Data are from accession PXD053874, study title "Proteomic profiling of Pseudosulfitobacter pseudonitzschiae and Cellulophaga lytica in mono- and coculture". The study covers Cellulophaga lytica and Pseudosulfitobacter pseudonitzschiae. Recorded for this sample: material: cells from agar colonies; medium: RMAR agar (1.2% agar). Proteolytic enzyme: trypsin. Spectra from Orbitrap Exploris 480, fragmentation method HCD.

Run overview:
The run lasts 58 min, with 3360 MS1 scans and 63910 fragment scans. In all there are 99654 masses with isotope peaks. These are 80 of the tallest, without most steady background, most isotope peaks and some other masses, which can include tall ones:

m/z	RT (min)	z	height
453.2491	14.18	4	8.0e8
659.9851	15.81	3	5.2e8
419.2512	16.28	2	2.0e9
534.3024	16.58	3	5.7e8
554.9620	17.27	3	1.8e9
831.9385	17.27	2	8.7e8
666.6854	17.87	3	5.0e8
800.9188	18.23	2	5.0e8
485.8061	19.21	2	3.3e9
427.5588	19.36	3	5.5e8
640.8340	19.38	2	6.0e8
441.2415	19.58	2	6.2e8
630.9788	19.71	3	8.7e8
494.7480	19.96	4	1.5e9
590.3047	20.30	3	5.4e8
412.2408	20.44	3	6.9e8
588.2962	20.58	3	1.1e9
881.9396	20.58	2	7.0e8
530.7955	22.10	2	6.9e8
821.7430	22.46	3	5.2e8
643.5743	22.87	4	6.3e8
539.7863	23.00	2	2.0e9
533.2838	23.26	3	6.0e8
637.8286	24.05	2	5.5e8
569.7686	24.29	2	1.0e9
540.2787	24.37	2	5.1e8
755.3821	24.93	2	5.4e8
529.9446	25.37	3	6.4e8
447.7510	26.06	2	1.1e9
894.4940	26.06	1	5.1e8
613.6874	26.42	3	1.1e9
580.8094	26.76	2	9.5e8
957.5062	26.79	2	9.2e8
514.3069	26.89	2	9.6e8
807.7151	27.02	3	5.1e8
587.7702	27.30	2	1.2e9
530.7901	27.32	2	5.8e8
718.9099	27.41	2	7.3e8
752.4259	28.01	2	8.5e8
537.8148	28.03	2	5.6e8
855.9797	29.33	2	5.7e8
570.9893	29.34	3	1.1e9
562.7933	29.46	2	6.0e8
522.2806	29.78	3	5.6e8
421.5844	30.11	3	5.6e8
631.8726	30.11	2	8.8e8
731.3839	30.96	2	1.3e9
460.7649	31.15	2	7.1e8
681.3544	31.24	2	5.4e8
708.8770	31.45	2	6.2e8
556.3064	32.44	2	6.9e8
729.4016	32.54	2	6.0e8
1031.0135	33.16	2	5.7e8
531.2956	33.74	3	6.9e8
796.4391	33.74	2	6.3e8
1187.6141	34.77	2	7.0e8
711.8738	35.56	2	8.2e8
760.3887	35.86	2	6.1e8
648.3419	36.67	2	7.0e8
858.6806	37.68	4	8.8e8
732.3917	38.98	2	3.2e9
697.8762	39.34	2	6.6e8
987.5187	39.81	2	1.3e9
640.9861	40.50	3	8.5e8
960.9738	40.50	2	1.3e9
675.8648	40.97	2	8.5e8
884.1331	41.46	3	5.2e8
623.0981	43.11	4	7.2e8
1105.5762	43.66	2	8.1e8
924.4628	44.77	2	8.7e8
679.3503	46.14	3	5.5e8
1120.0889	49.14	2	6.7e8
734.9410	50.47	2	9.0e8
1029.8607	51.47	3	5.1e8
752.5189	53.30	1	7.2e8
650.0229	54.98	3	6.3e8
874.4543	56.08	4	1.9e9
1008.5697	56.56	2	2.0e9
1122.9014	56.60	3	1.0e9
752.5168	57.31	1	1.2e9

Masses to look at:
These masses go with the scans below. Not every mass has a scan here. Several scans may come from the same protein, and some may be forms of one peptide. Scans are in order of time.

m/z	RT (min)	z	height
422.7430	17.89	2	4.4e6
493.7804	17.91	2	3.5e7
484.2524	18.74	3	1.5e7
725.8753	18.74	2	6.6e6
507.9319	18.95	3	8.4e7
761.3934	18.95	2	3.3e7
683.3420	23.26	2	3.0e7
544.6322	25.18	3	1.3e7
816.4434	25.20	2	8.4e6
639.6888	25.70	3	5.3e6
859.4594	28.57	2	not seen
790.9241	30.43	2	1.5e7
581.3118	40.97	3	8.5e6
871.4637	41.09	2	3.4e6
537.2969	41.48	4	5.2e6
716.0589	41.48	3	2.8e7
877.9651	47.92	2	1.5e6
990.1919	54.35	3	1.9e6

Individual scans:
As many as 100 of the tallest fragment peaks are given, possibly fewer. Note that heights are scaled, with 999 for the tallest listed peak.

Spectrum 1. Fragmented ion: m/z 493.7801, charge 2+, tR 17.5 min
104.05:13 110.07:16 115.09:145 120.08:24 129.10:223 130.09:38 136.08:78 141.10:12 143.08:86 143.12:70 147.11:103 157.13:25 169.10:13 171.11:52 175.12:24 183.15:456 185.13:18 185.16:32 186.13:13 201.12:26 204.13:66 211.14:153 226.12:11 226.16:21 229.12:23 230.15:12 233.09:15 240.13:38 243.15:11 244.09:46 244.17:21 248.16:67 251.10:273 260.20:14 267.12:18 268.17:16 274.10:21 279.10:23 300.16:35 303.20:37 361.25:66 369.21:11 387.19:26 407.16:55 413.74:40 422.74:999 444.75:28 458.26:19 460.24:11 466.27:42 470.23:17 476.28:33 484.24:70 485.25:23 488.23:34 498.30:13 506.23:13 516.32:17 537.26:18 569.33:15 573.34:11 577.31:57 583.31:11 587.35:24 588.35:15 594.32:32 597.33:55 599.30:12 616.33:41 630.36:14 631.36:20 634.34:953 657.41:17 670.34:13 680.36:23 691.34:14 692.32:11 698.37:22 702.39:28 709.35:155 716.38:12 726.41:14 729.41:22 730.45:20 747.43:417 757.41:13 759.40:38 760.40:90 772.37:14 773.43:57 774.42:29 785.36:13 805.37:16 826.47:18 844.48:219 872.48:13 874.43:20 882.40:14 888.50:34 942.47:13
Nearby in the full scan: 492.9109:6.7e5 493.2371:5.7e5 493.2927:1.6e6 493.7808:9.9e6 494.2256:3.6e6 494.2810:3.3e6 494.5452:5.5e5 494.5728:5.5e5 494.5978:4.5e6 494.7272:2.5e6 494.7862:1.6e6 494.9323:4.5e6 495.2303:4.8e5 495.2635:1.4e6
Hits:
1) AAPIGTDLTK (confidence 99%)
Source protein: OmpA/MotB domain protein (Celly_0087, F0RFW2)
Annotation: 115.09 a2; 129.10 y1-H2O; 130.09 y1-NH3; 141.10 internal AP-CO; 143.08 b2; 143.12 internal IG-CO; 147.11 y1; 169.10 internal AP; 171.11 internal IG; 183.15 internal PI-CO; 201.12 internal DL-CO; 211.14 internal PI; 229.12 internal DL; 230.15 y2-H2O; 240.13 b3; 248.16 y2; 268.17 internal PIG; 274.10 internal GTD; 361.25 y3; 369.21 internal PIGT; 387.19 internal IGTD; 413.74 y8-H2O^2; 422.74 y8^2; 458.26 y9^2; 484.24 internal PIGTD; 597.33 internal PIGTDL; 616.33 y6-H2O; 634.34 y6; 729.41 y7-H2O; 747.43 y7; 826.47 y8-H2O; 844.48 y8

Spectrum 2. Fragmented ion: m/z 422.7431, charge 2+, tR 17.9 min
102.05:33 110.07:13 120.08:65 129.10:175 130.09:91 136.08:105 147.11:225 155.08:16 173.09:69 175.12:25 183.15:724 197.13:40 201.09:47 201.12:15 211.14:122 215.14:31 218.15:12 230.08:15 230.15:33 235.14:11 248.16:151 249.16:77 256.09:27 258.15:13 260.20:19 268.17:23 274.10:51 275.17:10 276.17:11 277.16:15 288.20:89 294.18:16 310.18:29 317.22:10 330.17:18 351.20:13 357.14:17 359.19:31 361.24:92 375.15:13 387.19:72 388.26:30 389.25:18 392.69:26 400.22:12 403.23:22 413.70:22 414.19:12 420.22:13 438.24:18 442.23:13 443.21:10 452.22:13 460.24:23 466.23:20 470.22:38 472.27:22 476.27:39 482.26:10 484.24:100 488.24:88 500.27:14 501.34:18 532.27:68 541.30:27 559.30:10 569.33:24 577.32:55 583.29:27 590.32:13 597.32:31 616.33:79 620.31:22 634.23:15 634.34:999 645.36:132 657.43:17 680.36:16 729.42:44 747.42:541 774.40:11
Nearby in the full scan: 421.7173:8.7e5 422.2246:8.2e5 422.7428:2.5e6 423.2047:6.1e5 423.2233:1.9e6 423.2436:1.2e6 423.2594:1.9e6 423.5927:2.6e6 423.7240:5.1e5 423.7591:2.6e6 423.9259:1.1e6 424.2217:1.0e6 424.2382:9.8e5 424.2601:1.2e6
Compared with scan 1, the neutral mass is about 142.07 Da lighter. The two peak together, so the shorter may have broken off the longer in the ion source. Recurring here: that scan's y1, y2, y3, y6 and y7.
Hits:
1) PIGTDLTK (confidence 99%)
Source protein: OmpA/MotB domain protein (Celly_0087, F0RFW2)
Annotation: 129.10 y1-H2O; 130.09 y1-NH3; 147.11 y1; 183.15 a2; 197.13 internal LT-H2O; 211.14 b2; 215.14 internal LT; 230.15 y2-H2O; 248.16 y2; 256.09 internal GTD-H2O; 268.17 b3; 274.10 internal GTD; 330.17 internal TDL; 351.20 b4-H2O; 361.24 y3; 387.19 internal IGTD; 466.23 b5-H2O; 476.27 y4; 484.24 b5; 569.33 a6; 577.32 y5; 597.32 b6; 616.33 y6-H2O; 634.34 y6; 680.36 b7-H2O; 729.42 y7-H2O; 747.42 y7

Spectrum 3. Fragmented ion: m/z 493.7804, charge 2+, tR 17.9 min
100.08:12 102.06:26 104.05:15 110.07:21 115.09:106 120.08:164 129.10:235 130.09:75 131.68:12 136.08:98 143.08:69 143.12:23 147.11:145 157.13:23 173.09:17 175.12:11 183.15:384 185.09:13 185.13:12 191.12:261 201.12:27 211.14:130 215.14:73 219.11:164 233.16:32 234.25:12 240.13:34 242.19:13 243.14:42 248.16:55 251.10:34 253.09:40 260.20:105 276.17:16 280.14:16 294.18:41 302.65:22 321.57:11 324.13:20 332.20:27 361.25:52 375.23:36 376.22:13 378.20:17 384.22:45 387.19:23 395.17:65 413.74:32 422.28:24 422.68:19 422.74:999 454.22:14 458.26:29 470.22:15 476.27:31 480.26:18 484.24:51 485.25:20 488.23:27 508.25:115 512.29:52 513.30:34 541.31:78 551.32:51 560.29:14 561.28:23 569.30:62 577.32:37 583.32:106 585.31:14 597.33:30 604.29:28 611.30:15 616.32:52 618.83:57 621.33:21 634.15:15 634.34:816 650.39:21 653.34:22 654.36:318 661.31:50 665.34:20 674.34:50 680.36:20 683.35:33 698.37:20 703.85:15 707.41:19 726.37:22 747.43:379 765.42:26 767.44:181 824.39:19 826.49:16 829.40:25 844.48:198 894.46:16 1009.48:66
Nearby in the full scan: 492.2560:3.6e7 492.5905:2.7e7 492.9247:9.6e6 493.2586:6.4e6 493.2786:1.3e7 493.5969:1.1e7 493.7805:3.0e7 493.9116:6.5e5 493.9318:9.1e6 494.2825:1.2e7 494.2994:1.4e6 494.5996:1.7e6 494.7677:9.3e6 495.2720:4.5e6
The same precursor as scan 1 and at about the same time. Recurring here: scan 1's y1, y2, y3, y6, y7, y8, y8^2 and y9^2.
Hits:
1) AAPIGTDLTK (confidence 99%)
Source protein: OmpA/MotB domain protein (Celly_0087, F0RFW2)
Annotation: 115.09 a2; 129.10 y1-H2O; 130.09 y1-NH3; 143.08 b2; 147.11 y1; 183.15 internal PI-CO; 211.14 internal PI; 215.14 internal LT; 240.13 b3; 248.16 y2; 361.25 y3; 387.19 internal IGTD; 413.74 y8-H2O^2; 422.74 y8^2; 458.26 y9^2; 476.27 y4; 484.24 internal PIGTD; 560.29 y5-NH3; 577.32 y5; 597.33 internal PIGTDL; 616.32 y6-H2O; 634.34 y6; 747.43 y7; 844.48 y8

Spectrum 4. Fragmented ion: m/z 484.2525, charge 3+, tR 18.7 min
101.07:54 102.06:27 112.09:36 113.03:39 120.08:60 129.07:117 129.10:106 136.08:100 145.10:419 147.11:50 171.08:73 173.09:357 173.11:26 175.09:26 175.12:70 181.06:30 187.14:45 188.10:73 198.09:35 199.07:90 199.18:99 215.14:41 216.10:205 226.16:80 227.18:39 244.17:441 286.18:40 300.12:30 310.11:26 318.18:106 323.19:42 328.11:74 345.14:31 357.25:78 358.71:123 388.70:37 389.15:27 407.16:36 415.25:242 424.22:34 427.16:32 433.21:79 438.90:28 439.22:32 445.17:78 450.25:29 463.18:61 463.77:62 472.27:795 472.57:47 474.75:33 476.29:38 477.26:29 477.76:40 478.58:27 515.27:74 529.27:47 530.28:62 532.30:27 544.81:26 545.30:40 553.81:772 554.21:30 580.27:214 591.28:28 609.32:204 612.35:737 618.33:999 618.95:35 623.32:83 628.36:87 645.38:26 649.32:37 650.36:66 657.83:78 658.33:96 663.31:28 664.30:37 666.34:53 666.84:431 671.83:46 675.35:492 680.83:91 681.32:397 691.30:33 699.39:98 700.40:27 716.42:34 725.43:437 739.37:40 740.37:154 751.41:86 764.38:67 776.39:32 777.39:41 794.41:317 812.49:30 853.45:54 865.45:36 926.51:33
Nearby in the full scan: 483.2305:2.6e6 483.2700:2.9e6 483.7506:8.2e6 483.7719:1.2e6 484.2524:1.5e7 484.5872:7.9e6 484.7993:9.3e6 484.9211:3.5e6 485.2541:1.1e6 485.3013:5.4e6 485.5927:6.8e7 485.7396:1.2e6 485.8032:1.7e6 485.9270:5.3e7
Hits:
1) TNEYNLALSNRR (confidence 99%)
Source protein: OmpA/MotB domain protein (Celly_0087, F0RFW2)
Annotation: 102.06 imm(E); 112.09 imm(R-NH3); 136.08 imm(Y); 175.12 y1; 188.10 a2; 198.09 b2-H2O; 199.07 b2-NH3; 216.10 b2; 323.19 y5^2; 328.11 b3-NH3; 345.14 b3; 358.71 y6^2; 389.15 internal NEY-H2O; 407.16 internal NEY; 415.25 y7^2; 463.77 y8-NH3^2; 472.27 y8^2; 478.58 parent-NH3^3; 515.27 y4-NH3; 532.30 y4; 544.81 y9-H2O^2; 545.30 y9-NH3^2; 553.81 y9^2; 609.32 y10-H2O^2; 618.33 y10^2; 628.36 y5-NH3; 645.38 y5; 666.34 y11-H2O^2; 666.84 y11-NH3^2; 675.35 y11^2; 699.39 y6-NH3; 716.42 y6; 926.51 y8-NH3

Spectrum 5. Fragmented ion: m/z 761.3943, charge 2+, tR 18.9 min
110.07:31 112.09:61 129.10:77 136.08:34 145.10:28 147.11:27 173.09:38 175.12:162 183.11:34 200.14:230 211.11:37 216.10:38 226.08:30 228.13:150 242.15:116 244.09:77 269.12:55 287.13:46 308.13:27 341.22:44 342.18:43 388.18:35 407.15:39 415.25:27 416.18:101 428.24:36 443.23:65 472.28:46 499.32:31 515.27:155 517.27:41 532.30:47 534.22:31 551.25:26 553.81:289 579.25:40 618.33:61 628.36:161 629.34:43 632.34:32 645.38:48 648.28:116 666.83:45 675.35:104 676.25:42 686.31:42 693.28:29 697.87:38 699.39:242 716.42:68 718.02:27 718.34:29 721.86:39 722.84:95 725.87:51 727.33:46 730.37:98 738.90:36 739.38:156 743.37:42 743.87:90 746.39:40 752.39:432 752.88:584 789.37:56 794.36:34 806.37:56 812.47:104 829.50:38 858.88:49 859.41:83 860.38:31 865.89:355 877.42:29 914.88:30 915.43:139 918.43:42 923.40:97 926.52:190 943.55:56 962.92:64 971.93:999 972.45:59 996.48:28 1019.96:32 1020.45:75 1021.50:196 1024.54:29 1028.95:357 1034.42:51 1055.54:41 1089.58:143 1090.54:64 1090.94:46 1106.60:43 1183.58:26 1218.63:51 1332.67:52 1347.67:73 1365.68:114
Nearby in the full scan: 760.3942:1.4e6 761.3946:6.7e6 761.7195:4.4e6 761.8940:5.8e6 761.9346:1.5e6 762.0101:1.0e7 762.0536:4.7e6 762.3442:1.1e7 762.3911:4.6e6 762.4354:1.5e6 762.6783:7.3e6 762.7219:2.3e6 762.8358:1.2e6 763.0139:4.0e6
Against scan 4, this peptide measures about 71.04 Da heavier. Shared peaks include scan 4's y4, y5, y6, y7^2, y8^2, y9^2, y10^2 and y11^2. Moved by the same mass: scan 4's b2 to 287.13 (b3 here), b3 to 416.18 (b4 here).
Hits:
1) ATNEYNLALSNRR (confidence 99%)
Source protein: OmpA/MotB domain protein (Celly_0087, F0RFW2)
Annotation: 112.09 imm(R-NH3); 136.08 imm(Y); 145.10 a2; 173.09 b2; 175.12 y1; 200.14 internal NL-CO; 216.10 internal TN; 228.13 internal NL; 244.09 internal NE; 269.12 b3-H2O; 287.13 b3; 388.18 a4; 415.25 y7^2; 416.18 b4; 428.24 y3-NH3; 472.28 y8^2; 515.27 y4-NH3; 532.30 y4; 551.25 a5; 553.81 y9^2; 579.25 b5; 618.33 y10^2; 628.36 y5-NH3; 645.38 y5; 666.83 y11-NH3^2; 675.35 y11^2; 676.25 b6-NH3; 693.28 b6; 699.39 y6-NH3; 716.42 y6; 725.87 y12^2; 752.39 parent-H2O^2; 752.88 parent-NH3^2; 806.37 b7; 812.47 y7-NH3; 829.50 y7; 859.41 b8-H2O; 860.38 b8-NH3; 877.42 b8; 926.52 y8-NH3; 943.55 y8; 1089.58 y9-NH3; 1106.60 y9; 1218.63 y10-NH3; 1332.67 y11-NH3; 1347.67 b12

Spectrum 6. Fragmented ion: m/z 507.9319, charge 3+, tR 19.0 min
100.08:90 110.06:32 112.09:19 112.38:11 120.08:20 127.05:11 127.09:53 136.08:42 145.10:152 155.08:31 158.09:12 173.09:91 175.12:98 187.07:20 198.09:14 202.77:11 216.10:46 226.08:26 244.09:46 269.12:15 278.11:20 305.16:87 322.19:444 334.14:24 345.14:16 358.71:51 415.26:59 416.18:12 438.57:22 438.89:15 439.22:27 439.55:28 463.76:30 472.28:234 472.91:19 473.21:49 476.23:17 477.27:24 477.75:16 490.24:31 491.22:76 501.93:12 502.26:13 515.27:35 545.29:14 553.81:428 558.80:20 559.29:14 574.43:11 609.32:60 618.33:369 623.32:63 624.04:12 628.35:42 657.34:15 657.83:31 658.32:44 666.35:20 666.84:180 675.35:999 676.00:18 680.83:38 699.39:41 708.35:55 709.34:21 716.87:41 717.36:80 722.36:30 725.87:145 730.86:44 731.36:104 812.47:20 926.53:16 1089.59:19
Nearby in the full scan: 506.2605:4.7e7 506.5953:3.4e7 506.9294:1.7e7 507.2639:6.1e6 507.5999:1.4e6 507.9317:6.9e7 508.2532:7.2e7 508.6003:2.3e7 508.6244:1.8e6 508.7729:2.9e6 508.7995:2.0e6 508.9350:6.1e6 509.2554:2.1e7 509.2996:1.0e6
The same neutral mass as scan 5, at another charge and at about the same time. Recurring here: that scan's b2, y1, y7^2, y8^2, y9^2, y10^2, y11^2 and y12^2.
Hits:
1) ATNEYNLALSNRR (confidence 99%)
Source protein: OmpA/MotB domain protein (Celly_0087, F0RFW2)
Annotation: 112.09 imm(R-NH3); 136.08 imm(Y); 145.10 a2; 155.08 b2-H2O; 158.09 y1-NH3; 173.09 b2; 175.12 y1; 198.09 internal TN-H2O; 216.10 internal TN; 226.08 internal NE-H2O; 244.09 internal NE; 269.12 b3-H2O; 278.11 internal YN; 345.14 internal TNE; 358.71 y6^2; 415.26 y7^2; 463.76 y8-NH3^2; 472.28 y8^2; 501.93 parent-H2O^3; 502.26 parent-H2O^3 M+1; 515.27 y4-NH3; 545.29 y9-NH3^2; 553.81 y9^2; 609.32 y10-H2O^2; 618.33 y10^2; 628.35 y5-NH3; 666.35 y11-H2O^2; 666.84 y11-NH3^2; 675.35 y11^2; 699.39 y6-NH3; 716.87 y12-H2O^2; 717.36 y12-NH3^2; 725.87 y12^2; 812.47 y7-NH3

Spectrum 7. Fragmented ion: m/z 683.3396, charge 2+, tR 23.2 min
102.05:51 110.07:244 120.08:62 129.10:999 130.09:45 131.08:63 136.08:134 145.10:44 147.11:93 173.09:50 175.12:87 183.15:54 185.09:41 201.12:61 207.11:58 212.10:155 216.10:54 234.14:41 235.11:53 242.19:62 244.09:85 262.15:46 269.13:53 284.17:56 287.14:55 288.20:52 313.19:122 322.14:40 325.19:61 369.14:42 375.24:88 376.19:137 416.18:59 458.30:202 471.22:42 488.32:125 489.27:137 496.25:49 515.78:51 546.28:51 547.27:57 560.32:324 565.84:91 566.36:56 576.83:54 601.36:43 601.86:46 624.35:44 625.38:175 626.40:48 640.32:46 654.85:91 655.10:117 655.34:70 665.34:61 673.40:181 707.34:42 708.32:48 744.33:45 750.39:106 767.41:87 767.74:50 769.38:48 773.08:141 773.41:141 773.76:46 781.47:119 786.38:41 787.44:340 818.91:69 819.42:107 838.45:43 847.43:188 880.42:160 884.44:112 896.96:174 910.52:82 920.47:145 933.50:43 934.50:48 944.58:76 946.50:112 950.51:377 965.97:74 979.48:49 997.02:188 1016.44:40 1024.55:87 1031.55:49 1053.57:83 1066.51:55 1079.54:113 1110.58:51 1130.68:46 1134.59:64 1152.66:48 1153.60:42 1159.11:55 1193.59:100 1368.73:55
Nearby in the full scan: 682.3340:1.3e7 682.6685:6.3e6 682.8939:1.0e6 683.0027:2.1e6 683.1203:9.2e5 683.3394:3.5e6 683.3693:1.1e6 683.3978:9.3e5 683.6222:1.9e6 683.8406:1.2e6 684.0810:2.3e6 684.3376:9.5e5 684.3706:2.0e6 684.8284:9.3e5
Against scan 5, this peptide measures about 156.11 Da lighter. The peaks in common include that scan's b2, b3, b4 and y1. Moved by the same mass: that scan's y4 to 376.19 (y3 here), y5 to 489.27 (y4 here), y6 to 560.32 (y5 here), y7 to 673.40 (y6 here), y8 to 787.44 (y7 here).
Hits:
1) ATNEYNLALSNR (confidence 90%)
Source protein: OmpA/MotB domain protein (Celly_0087, F0RFW2)
Annotation: 102.05 imm(E); 136.08 imm(Y); 145.10 a2; 173.09 b2; 175.12 y1; 269.13 b3-H2O; 287.14 b3; 376.19 y3; 416.18 b4; 489.27 y4; 560.32 y5; 673.40 y6; 787.44 y7; 950.51 y8; 1079.54 y9; 1193.59 y10
Likely interfering peptide: IKGNPNLTVVGHMTDKNEGVHLISR [z=4] - 242.19 b2; 262.15 y2; 375.24 y3; 488.32 y4; 625.38 y5; 781.47 y7; 1024.55 y9; 1152.66 y10; 1368.73 y12

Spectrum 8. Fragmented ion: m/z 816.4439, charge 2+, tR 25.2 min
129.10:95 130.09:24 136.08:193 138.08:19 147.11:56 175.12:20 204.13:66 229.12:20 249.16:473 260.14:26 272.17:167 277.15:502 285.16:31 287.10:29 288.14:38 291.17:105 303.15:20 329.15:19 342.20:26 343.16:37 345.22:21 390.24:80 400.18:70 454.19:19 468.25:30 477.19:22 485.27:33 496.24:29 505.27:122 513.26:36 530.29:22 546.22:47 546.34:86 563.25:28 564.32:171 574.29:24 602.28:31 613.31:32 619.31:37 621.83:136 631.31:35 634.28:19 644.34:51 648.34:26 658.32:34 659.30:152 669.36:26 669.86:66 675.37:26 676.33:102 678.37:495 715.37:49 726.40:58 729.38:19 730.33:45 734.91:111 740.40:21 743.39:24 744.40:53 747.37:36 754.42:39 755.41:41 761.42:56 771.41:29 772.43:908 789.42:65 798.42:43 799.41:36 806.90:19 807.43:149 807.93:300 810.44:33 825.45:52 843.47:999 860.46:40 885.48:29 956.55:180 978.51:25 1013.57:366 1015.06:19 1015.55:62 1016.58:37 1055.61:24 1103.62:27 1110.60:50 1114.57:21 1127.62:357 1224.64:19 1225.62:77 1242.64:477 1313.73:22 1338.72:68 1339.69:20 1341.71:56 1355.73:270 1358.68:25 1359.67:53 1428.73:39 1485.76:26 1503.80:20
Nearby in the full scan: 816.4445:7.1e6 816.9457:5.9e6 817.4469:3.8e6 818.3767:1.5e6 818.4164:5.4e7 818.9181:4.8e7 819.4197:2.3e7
Hits:
1) YLLDNGIAPERVSGK (confidence 99%)
Source protein: OmpA/MotB domain protein (Celly_0087, F0RFW2)
Annotation: 129.10 y1-H2O; 130.09 y1-NH3; 136.08 imm(Y); 147.11 y1; 204.13 y2; 229.12 internal LD; 249.16 a2; 277.15 b2; 285.16 internal NGI; 287.10 internal DNG; 291.17 y3; 342.20 internal LLD; 343.16 internal LDN; 390.24 b3; 400.18 internal LDNG; 505.27 b4; 546.34 y5; 564.32 y11^2; 602.28 b5-NH3; 613.31 b11-NH3^2; 619.31 b5; 621.83 b11^2; 648.34 a6; 658.32 b6-H2O; 659.30 b6-NH3; 669.36 y13-H2O^2; 669.86 y13-NH3^2; 675.37 y6; 676.33 b6; 678.37 y13^2; 726.40 y14-NH3^2; 734.91 y14^2; 743.39 b14^2; 754.42 y7-H2O; 755.41 y7-NH3; 761.42 a7; 771.41 b7-H2O; 772.43 y7; 789.42 b7; 807.43 parent-H2O^2; 807.93 parent-NH3^2; 825.45 y8-H2O; 843.47 y8; 860.46 b8; 956.55 y9; 1013.57 y10; 1110.60 y11-NH3; 1127.62 y11; 1224.64 b11-H2O; 1225.62 b11-NH3; 1242.64 b11; 1313.73 a12; 1338.72 y13-NH3; 1341.71 b12; 1355.73 y13; 1428.73 b13; 1485.76 b14

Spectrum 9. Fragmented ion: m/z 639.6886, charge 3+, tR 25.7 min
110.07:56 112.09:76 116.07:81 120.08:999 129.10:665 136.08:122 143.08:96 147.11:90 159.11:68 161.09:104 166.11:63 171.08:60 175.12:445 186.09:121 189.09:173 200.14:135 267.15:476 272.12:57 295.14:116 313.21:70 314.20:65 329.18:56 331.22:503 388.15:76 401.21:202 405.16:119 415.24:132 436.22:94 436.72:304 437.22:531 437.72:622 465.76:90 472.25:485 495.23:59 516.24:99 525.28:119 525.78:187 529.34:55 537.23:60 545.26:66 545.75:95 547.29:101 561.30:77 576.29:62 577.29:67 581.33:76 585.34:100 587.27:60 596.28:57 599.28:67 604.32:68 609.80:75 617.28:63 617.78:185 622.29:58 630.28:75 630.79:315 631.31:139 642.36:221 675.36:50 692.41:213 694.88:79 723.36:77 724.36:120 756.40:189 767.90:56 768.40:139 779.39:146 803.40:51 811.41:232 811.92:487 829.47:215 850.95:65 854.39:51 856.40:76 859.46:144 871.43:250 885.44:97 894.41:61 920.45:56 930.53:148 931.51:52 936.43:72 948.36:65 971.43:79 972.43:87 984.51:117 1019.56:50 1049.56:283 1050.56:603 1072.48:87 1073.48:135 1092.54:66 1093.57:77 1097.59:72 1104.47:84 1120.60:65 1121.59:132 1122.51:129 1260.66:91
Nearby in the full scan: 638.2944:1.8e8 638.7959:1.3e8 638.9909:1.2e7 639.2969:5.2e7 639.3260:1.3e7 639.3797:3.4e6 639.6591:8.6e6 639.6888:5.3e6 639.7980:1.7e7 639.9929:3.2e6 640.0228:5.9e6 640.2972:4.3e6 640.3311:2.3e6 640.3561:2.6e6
Hits:
1) AKETVKYLLDNGIAPER (confidence 99%)
Source protein: OmpA/MotB domain protein (Celly_0087, F0RFW2)
Annotation: 112.09 imm(R-NH3); 136.08 imm(Y); 175.12 y1; 200.14 b2; 329.18 b3; 401.21 y3; 436.22 y8^2; 472.25 y4; 581.33 b10^2; 585.34 y5; 642.36 y6; 694.88 y12^2; 756.40 y7; 850.95 y15-NH3^2; 854.39 y8-NH3; 859.46 y15^2; 871.43 y8; 984.51 y9; 1097.59 y10; 1260.66 y11

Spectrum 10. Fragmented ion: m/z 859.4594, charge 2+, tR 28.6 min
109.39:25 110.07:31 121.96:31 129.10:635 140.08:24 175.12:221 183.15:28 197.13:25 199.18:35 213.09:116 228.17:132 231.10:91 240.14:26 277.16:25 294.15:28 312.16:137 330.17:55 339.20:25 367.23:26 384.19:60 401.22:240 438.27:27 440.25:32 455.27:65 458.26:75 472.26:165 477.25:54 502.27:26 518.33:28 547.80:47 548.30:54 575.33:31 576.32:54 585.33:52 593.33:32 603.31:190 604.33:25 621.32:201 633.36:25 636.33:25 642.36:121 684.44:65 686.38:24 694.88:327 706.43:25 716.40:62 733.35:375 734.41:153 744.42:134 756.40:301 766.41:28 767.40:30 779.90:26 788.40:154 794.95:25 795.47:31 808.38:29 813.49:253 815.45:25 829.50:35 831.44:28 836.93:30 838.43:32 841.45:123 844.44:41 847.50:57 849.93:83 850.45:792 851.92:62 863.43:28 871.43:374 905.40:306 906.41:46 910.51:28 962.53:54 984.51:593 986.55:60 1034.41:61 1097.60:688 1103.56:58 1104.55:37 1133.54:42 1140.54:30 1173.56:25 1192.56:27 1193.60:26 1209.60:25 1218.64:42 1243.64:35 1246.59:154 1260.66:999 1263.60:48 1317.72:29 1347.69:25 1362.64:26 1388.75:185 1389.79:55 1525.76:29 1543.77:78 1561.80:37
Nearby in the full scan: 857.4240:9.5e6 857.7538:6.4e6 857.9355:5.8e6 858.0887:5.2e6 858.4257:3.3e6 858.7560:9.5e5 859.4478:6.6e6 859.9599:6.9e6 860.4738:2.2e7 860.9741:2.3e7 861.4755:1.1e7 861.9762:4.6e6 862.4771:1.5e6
Relative to scan 9, the neutral mass is about 199.14 Da lighter. Recurring here: that scan's y5, y6, y7, y8, y9, y10, y11 and y12^2.
Hits:
1) ETVKYLLDNGIAPER (confidence 99%)
Source protein: OmpA/MotB domain protein (Celly_0087, F0RFW2)
Annotation: 175.12 y1; 213.09 b2-H2O; 228.17 internal VK; 231.10 b2; 277.16 internal YL; 312.16 b3-H2O; 330.17 b3; 339.20 internal GIAP; 384.19 y3-NH3; 401.22 y3; 440.25 b4-H2O; 458.26 b4; 518.33 internal KYLL; 585.33 y5; 593.33 a5; 603.31 b5-H2O; 621.32 b5; 642.36 y6; 694.88 y12^2; 716.40 b6-H2O; 734.41 b6; 744.42 y13^2; 756.40 y7; 794.95 y14^2; 847.50 b7; 850.45 parent-H2O^2; 871.43 y8; 962.53 b8; 984.51 y9; 1097.60 y10; 1243.64 y11-NH3; 1260.66 y11; 1317.72 b12; 1388.75 y12

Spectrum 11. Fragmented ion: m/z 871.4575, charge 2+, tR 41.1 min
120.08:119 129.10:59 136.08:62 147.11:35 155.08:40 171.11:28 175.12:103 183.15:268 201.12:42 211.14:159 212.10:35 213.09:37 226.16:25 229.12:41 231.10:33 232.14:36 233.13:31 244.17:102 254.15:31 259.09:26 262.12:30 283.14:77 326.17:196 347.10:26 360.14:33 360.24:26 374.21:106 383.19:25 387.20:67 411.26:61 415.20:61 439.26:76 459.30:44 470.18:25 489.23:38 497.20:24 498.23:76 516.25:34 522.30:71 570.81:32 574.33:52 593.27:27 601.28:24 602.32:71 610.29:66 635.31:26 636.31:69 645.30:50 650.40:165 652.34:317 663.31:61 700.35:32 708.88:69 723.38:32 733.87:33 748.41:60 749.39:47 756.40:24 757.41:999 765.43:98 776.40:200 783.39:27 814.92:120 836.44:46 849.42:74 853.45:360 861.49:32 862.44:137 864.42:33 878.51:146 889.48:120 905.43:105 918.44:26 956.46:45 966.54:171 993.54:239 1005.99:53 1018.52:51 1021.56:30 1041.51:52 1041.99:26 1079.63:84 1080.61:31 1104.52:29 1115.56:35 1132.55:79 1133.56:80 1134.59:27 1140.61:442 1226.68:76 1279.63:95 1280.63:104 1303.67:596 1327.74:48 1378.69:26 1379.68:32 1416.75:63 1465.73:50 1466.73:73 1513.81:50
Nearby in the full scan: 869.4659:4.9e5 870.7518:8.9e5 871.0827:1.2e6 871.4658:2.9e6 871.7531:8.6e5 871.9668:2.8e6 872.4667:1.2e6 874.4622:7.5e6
Hits:
1) LDPIYFDLDKSFIR (confidence 90%)
Source protein: OmpA/MotB domain protein (Celly_0087, F0RFW2)
Annotation: 120.08 imm(F); 136.08 imm(Y); 175.12 y1; 183.15 internal PI-CO; 201.12 a2; 211.14 internal PI; 213.09 internal DP; 229.12 b2; 326.17 b3; 374.21 internal PIY; 411.26 a4; 439.26 b4; 489.23 internal DPIY; 522.30 y4; 570.81 y9^2; 602.32 b5; 636.31 internal PIYFD; 650.40 y5; 652.34 y10^2; 708.88 y11^2; 748.41 y6-NH3; 749.39 b6; 757.41 y12^2; 765.43 y6; 814.92 y13^2; 864.42 b7; 878.51 y7; 993.54 y8; 1140.61 y9; 1303.67 y10; 1416.75 y11; 1513.81 y12

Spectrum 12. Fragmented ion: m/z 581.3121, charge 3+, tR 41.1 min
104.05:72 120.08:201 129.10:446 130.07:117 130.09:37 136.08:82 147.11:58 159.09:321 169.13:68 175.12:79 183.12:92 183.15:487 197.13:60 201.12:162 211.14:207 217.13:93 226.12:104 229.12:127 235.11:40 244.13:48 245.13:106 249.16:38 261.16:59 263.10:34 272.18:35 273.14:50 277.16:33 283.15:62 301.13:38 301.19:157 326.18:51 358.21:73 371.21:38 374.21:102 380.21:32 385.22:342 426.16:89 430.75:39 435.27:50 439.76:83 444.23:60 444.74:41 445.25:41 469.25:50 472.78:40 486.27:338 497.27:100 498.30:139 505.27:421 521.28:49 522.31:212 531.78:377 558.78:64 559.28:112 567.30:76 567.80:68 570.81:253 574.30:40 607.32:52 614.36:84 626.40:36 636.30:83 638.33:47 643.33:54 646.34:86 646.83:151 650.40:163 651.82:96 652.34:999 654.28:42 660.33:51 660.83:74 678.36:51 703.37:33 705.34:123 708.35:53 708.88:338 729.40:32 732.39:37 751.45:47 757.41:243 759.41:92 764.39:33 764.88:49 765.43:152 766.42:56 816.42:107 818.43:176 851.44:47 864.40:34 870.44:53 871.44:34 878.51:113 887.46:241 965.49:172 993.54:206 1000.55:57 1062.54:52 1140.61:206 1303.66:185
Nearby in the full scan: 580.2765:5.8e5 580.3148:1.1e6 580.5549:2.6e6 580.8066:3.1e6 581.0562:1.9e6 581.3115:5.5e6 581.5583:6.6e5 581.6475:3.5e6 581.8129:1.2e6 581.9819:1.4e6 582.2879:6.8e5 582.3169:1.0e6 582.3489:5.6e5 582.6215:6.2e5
The same neutral mass as scan 11, at another charge and at about the same time. Recurring here: that scan's y7, y8, y9, y9^2, y10, y10^2, y11^2 and y12^2.
Hits:
1) LDPIYFDLDKSFIR (confidence 99%)
Source protein: OmpA/MotB domain protein (Celly_0087, F0RFW2)
Annotation: 120.08 imm(F); 136.08 imm(Y); 175.12 y1; 201.12 a2; 229.12 b2; 326.18 b3; 374.21 y6-H2O^2; 426.16 internal YFD; 430.75 y7-H2O^2; 435.27 y3; 439.76 y7^2; 497.27 y8^2; 505.27 y4-NH3; 521.28 internal PIYF; 522.31 y4; 570.81 y9^2; 636.30 internal PIYFD; 643.33 y10-H2O^2; 650.40 y5; 652.34 y10^2; 708.88 y11^2; 757.41 y12^2; 765.43 y6; 864.40 b7; 878.51 y7; 993.54 y8; 1140.61 y9; 1303.66 y10
Likely interfering peptide: RLDIKDFMNWIASDKPQNK [z=4] - 147.11 y1; 261.16 y2; 385.22 b3; 486.27 y4; 498.30 b4; 614.36 y5; 626.40 b5; 816.42 y7; 887.46 y8; 1000.55 y9

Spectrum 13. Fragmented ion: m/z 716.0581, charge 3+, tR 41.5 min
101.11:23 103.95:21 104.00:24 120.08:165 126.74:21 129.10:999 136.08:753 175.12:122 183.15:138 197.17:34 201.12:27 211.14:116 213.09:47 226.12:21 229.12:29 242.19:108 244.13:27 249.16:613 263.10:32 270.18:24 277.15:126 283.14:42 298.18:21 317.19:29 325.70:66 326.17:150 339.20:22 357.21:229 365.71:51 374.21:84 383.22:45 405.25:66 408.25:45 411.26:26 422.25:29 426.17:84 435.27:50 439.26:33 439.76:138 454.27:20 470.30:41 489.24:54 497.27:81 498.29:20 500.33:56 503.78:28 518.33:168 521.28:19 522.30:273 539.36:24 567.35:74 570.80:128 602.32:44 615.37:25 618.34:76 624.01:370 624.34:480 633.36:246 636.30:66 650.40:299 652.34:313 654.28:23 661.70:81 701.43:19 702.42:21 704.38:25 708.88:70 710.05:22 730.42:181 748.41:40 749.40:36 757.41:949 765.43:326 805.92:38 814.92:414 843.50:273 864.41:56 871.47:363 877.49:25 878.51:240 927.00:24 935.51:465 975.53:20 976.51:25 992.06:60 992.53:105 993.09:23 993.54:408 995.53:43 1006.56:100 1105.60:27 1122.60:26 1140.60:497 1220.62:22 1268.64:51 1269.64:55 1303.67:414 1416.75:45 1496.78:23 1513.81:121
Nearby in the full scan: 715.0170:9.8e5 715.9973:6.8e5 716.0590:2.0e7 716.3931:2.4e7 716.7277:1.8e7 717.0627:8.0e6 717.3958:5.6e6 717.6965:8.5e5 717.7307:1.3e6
Against scan 12, the neutral mass is about 404.24 Da heavier. Shared peaks include scan 12's y8, y8^2, y9, y9^2, y10, y10^2, y11^2 and y12^2. Moved by the same mass: scan 12's b2 to 633.36 (b5 here), b3 to 730.42 (b6 here).
Hits:
1) YLKLDPIYFDLDKSFIR (confidence 99%)
Source protein: OmpA/MotB domain protein (Celly_0087, F0RFW2)
Annotation: 101.11 imm(K); 120.08 imm(F); 136.08 imm(Y); 175.12 y1; 183.15 internal PI-CO; 201.12 internal LD-CO; 211.14 internal PI; 213.09 internal DP; 229.12 internal LD; 242.19 internal LK; 244.13 internal DK; 249.16 a2; 263.10 internal FD; 277.15 b2; 325.70 y5^2; 326.17 internal LDP; 357.21 internal KLD; 365.71 b6^2; 374.21 y6-H2O^2; 383.22 y6^2; 405.25 b3; 422.25 b7^2; 426.17 internal YFD; 435.27 y3; 439.26 internal LDPI; 439.76 y7^2; 470.30 internal LKLD; 489.24 internal DPIY; 497.27 y8^2; 500.33 b4-H2O; 503.78 b8^2; 518.33 b4; 521.28 internal PIYF; 522.30 y4; 570.80 y9^2; 624.01 y15^3; 624.34 y15^3 M+1; 633.36 b5; 636.30 internal PIYFD; 650.40 y5; 652.34 y10^2; 661.70 y16^3; 702.42 a6; 708.88 y11^2; 710.05 parent-H2O^3; 730.42 b6; 748.41 y6-NH3; 757.41 y12^2; 765.43 y6; 805.92 y13-H2O^2; 814.92 y13^2; 843.50 b7; 871.47 y14^2; 878.51 y7; 927.00 y15-NH3^2; 935.51 y15^2; 975.53 y8-H2O; 976.51 y8-NH3; 993.54 y8; 1006.56 b8; 1122.60 y9-H2O; 1140.60 y9; 1303.67 y10; 1416.75 y11; 1496.78 b12; 1513.81 y12

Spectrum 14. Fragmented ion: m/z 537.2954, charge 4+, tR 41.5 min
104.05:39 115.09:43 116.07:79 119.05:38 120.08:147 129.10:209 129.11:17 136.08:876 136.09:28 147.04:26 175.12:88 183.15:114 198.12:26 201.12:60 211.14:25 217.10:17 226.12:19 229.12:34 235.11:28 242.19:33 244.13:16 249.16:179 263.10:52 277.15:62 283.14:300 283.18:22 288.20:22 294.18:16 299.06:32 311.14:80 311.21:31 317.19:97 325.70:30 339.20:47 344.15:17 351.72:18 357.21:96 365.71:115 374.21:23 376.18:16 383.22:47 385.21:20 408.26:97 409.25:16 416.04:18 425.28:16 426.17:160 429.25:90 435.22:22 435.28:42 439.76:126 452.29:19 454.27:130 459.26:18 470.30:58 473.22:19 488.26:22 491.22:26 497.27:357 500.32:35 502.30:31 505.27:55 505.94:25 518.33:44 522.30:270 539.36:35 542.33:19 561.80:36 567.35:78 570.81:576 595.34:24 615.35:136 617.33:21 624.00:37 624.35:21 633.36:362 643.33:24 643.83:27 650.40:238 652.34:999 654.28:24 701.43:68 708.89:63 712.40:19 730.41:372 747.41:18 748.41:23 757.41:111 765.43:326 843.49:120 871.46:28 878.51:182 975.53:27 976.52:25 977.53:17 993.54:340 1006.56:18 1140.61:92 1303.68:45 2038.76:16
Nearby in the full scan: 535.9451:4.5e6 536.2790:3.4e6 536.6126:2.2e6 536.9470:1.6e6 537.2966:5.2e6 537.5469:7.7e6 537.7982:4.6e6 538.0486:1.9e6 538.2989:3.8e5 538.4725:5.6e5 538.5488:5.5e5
The same neutral mass as scan 13, in a different charge state and at about the same time. Shared peaks include that scan's y9, y9^2, y10, y10^2, y11^2, y12^2, y14^2 and y15^3.
Hits:
1) YLKLDPIYFDLDKSFIR (confidence 99%)
Source protein: OmpA/MotB domain protein (Celly_0087, F0RFW2)
Annotation: 120.08 imm(F); 129.11 imm(R); 136.08 imm(Y); 175.12 y1; 183.15 internal PI-CO; 201.12 internal LD-CO; 211.14 internal PI; 229.12 internal LD; 235.11 internal SF; 242.19 internal LK; 244.13 internal DK; 249.16 a2; 263.10 internal FD; 277.15 b2; 283.14 internal YF-CO; 288.20 y2; 311.14 internal YF; 317.19 b5^2; 325.70 y5^2; 344.15 internal DLD; 357.21 internal KLD; 365.71 b6^2; 374.21 y6-H2O^2; 376.18 internal FDL; 383.22 y6^2; 426.17 internal YFD; 435.28 y3; 439.76 y7^2; 454.27 internal KLDP; 470.30 internal LKLD; 488.26 y8-H2O^2; 491.22 internal FDLD; 497.27 y8^2; 500.32 b4-H2O; 505.27 y12^3; 518.33 b4; 522.30 y4; 561.80 y9-H2O^2; 570.81 y9^2; 615.35 b5-H2O; 624.00 y15^3; 633.36 b5; 643.33 y10-H2O^2; 643.83 y10-NH3^2; 650.40 y5; 652.34 y10^2; 708.89 y11^2; 712.40 b6-H2O; 730.41 b6; 747.41 y6-H2O; 757.41 y12^2; 765.43 y6; 843.49 b7; 871.46 y14^2; 878.51 y7; 975.53 y8-H2O; 976.52 y8-NH3; 977.53 b16-H2O^2; 993.54 y8; 1006.56 b8; 1140.61 y9; 1303.68 y10

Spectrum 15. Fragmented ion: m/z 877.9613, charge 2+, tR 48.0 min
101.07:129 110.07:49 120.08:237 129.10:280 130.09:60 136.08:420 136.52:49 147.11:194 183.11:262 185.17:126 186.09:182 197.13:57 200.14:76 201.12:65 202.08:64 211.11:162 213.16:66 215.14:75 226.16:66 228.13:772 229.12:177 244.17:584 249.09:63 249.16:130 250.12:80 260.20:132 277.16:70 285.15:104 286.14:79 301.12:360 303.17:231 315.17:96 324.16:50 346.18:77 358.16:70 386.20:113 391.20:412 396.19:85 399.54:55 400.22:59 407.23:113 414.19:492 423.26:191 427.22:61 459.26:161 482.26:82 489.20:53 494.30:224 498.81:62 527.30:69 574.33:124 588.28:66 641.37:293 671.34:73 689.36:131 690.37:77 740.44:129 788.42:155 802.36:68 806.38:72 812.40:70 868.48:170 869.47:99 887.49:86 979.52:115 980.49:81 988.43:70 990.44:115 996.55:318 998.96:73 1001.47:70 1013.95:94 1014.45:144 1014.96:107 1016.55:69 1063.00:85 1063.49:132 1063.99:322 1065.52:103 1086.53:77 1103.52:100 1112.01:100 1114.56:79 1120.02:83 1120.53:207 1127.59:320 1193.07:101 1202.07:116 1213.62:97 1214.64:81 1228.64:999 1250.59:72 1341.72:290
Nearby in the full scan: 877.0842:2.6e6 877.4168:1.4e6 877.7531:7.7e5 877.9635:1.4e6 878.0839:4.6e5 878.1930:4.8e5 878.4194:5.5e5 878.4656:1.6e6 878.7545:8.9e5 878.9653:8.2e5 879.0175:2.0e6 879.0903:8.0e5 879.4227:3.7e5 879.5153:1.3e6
Hits:
1) IDGQITMQQVFAYLK (confidence 99%)
Source protein: OmpA/MotB domain protein (Celly_0087, F0RFW2)
Annotation: 101.07 imm(Q); 120.08 imm(F); 129.10 y1-H2O; 130.09 y1-NH3; 136.08 imm(Y); 147.11 y1; 201.12 a2; 211.11 b2-H2O; 229.12 b2; 260.20 y2; 286.14 b3; 301.12 internal DGQ; 346.18 internal ITM; 396.19 b4-H2O; 400.22 internal GQIT; 414.19 b4; 423.26 y3; 494.30 y4; 641.37 y5; 740.44 y6; 812.40 y14-H2O^2; 868.48 y7; 979.52 y8-NH3; 996.55 y8; 1114.56 b10; 1127.59 y9; 1228.64 y10; 1341.72 y11

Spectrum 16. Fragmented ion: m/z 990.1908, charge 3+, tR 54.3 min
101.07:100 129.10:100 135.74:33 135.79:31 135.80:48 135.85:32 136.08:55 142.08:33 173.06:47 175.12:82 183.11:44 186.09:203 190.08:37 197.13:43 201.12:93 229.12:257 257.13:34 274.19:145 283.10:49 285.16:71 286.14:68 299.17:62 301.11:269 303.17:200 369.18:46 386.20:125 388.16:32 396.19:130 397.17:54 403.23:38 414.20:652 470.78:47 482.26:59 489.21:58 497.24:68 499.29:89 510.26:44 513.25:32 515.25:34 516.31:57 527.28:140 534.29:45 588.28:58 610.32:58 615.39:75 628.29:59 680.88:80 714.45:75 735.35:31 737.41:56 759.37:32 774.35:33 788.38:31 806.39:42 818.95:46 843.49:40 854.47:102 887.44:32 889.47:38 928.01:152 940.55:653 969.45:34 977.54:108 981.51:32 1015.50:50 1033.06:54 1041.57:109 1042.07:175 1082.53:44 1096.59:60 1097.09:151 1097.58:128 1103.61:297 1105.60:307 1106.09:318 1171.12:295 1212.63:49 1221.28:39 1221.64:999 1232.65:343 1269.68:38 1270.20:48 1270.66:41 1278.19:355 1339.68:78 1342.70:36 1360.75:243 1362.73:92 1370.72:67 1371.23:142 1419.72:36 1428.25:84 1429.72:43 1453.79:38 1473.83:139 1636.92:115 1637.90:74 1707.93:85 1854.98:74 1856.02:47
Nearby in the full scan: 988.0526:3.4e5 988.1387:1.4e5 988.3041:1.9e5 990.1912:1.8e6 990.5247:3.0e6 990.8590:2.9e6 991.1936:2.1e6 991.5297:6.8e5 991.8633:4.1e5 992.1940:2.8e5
Against scan 15, this peptide measures about 1213.64 Da heavier. The peaks in common include scan 15's b2, b3 and b4. Moved by the same mass: that scan's y1 to 1360.75 (y11 here), y2 to 1473.83 (y12 here), y3 to 1636.92 (y13 here), y4 to 1707.93 (y14 here), y5 to 1854.98 (y15 here).
Hits:
1) IDGQITMQQVFAYLKEYPEVVIEVR (confidence 99%)
Source protein: OmpA/MotB domain protein (Celly_0087, F0RFW2)
Annotation: 101.07 imm(Q); 136.08 imm(Y); 173.06 internal DG; 175.12 y1; 186.09 internal GQ; 201.12 a2; 229.12 b2; 257.13 internal QQ; 274.19 y2; 286.14 b3; 299.17 internal GQI; 301.11 internal DGQ; 386.20 y3-NH3; 396.19 b4-H2O; 397.17 b4-NH3; 403.23 y3; 414.20 b4; 470.78 y8^2; 489.21 internal TMQQ; 499.29 y4-NH3; 510.26 b5-NH3; 516.31 y4; 527.28 b5; 534.29 internal YLKE; 610.32 b6-H2O; 615.39 y5; 680.88 y11^2; 714.45 y6; 737.41 y12^2; 759.37 b7; 818.95 y13^2; 843.49 y7; 854.47 y14^2; 887.44 b8; 928.01 y15^2; 940.55 y8; 977.54 y16^2; 1015.50 b9; 1033.06 y17-NH3^2; 1041.57 y17^2; 1042.07 y17^2 M+1; 1096.59 y18-H2O^2; 1097.09 y18-NH3^2; 1103.61 y9; 1105.60 y18^2; 1171.12 y19^2; 1212.63 y20-H2O^2; 1221.64 y20^2; 1232.65 y10; 1269.68 y21-NH3^2; 1278.19 y21^2; 1339.68 b23-NH3^2; 1360.75 y11; 1370.72 y23^2; 1371.23 y23^2 M+1; 1419.72 y24-NH3^2; 1428.25 y24^2; 1473.83 y12; 1636.92 y13; 1707.93 y14; 1854.98 y15

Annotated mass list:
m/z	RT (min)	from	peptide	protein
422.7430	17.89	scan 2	PIGTDLTK	OmpA/MotB domain protein (F0RFW2)
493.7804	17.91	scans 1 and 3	AAPIGTDLTK	OmpA/MotB domain protein (F0RFW2)
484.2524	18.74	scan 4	TNEYNLALSNRR	OmpA/MotB domain protein (F0RFW2)
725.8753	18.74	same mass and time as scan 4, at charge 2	TNEYNLALSNRR	OmpA/MotB domain protein (F0RFW2)
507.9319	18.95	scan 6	ATNEYNLALSNRR	OmpA/MotB domain protein (F0RFW2)
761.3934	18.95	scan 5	ATNEYNLALSNRR	OmpA/MotB domain protein (F0RFW2)
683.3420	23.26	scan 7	ATNEYNLALSNR	OmpA/MotB domain protein (F0RFW2)
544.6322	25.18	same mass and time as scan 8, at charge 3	YLLDNGIAPERVSGK	OmpA/MotB domain protein (F0RFW2)
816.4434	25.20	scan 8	YLLDNGIAPERVSGK	OmpA/MotB domain protein (F0RFW2)
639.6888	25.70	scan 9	AKETVKYLLDNGIAPER	OmpA/MotB domain protein (F0RFW2)
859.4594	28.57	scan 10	ETVKYLLDNGIAPER	OmpA/MotB domain protein (F0RFW2)
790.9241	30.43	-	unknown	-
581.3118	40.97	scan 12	LDPIYFDLDKSFIR	OmpA/MotB domain protein (F0RFW2)
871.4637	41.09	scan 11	LDPIYFDLDKSFIR	OmpA/MotB domain protein (F0RFW2)
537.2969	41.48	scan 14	YLKLDPIYFDLDKSFIR	OmpA/MotB domain protein (F0RFW2)
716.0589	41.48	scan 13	YLKLDPIYFDLDKSFIR	OmpA/MotB domain protein (F0RFW2)
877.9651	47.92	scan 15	IDGQITMQQVFAYLK	OmpA/MotB domain protein (F0RFW2)
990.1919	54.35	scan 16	IDGQITMQQVFAYLKEYPEVVIEVR	OmpA/MotB domain protein (F0RFW2)

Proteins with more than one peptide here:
- Scans 1, 2, 3, 4, 5, 6, 7, 8, 9, 10, 11, 12, 13, 14, 15 and 16: 12 peptides of OmpA/MotB domain protein (Celly_0087, F0RFW2). These scans cover residues 521-572 and 579-612 of its 647 residues.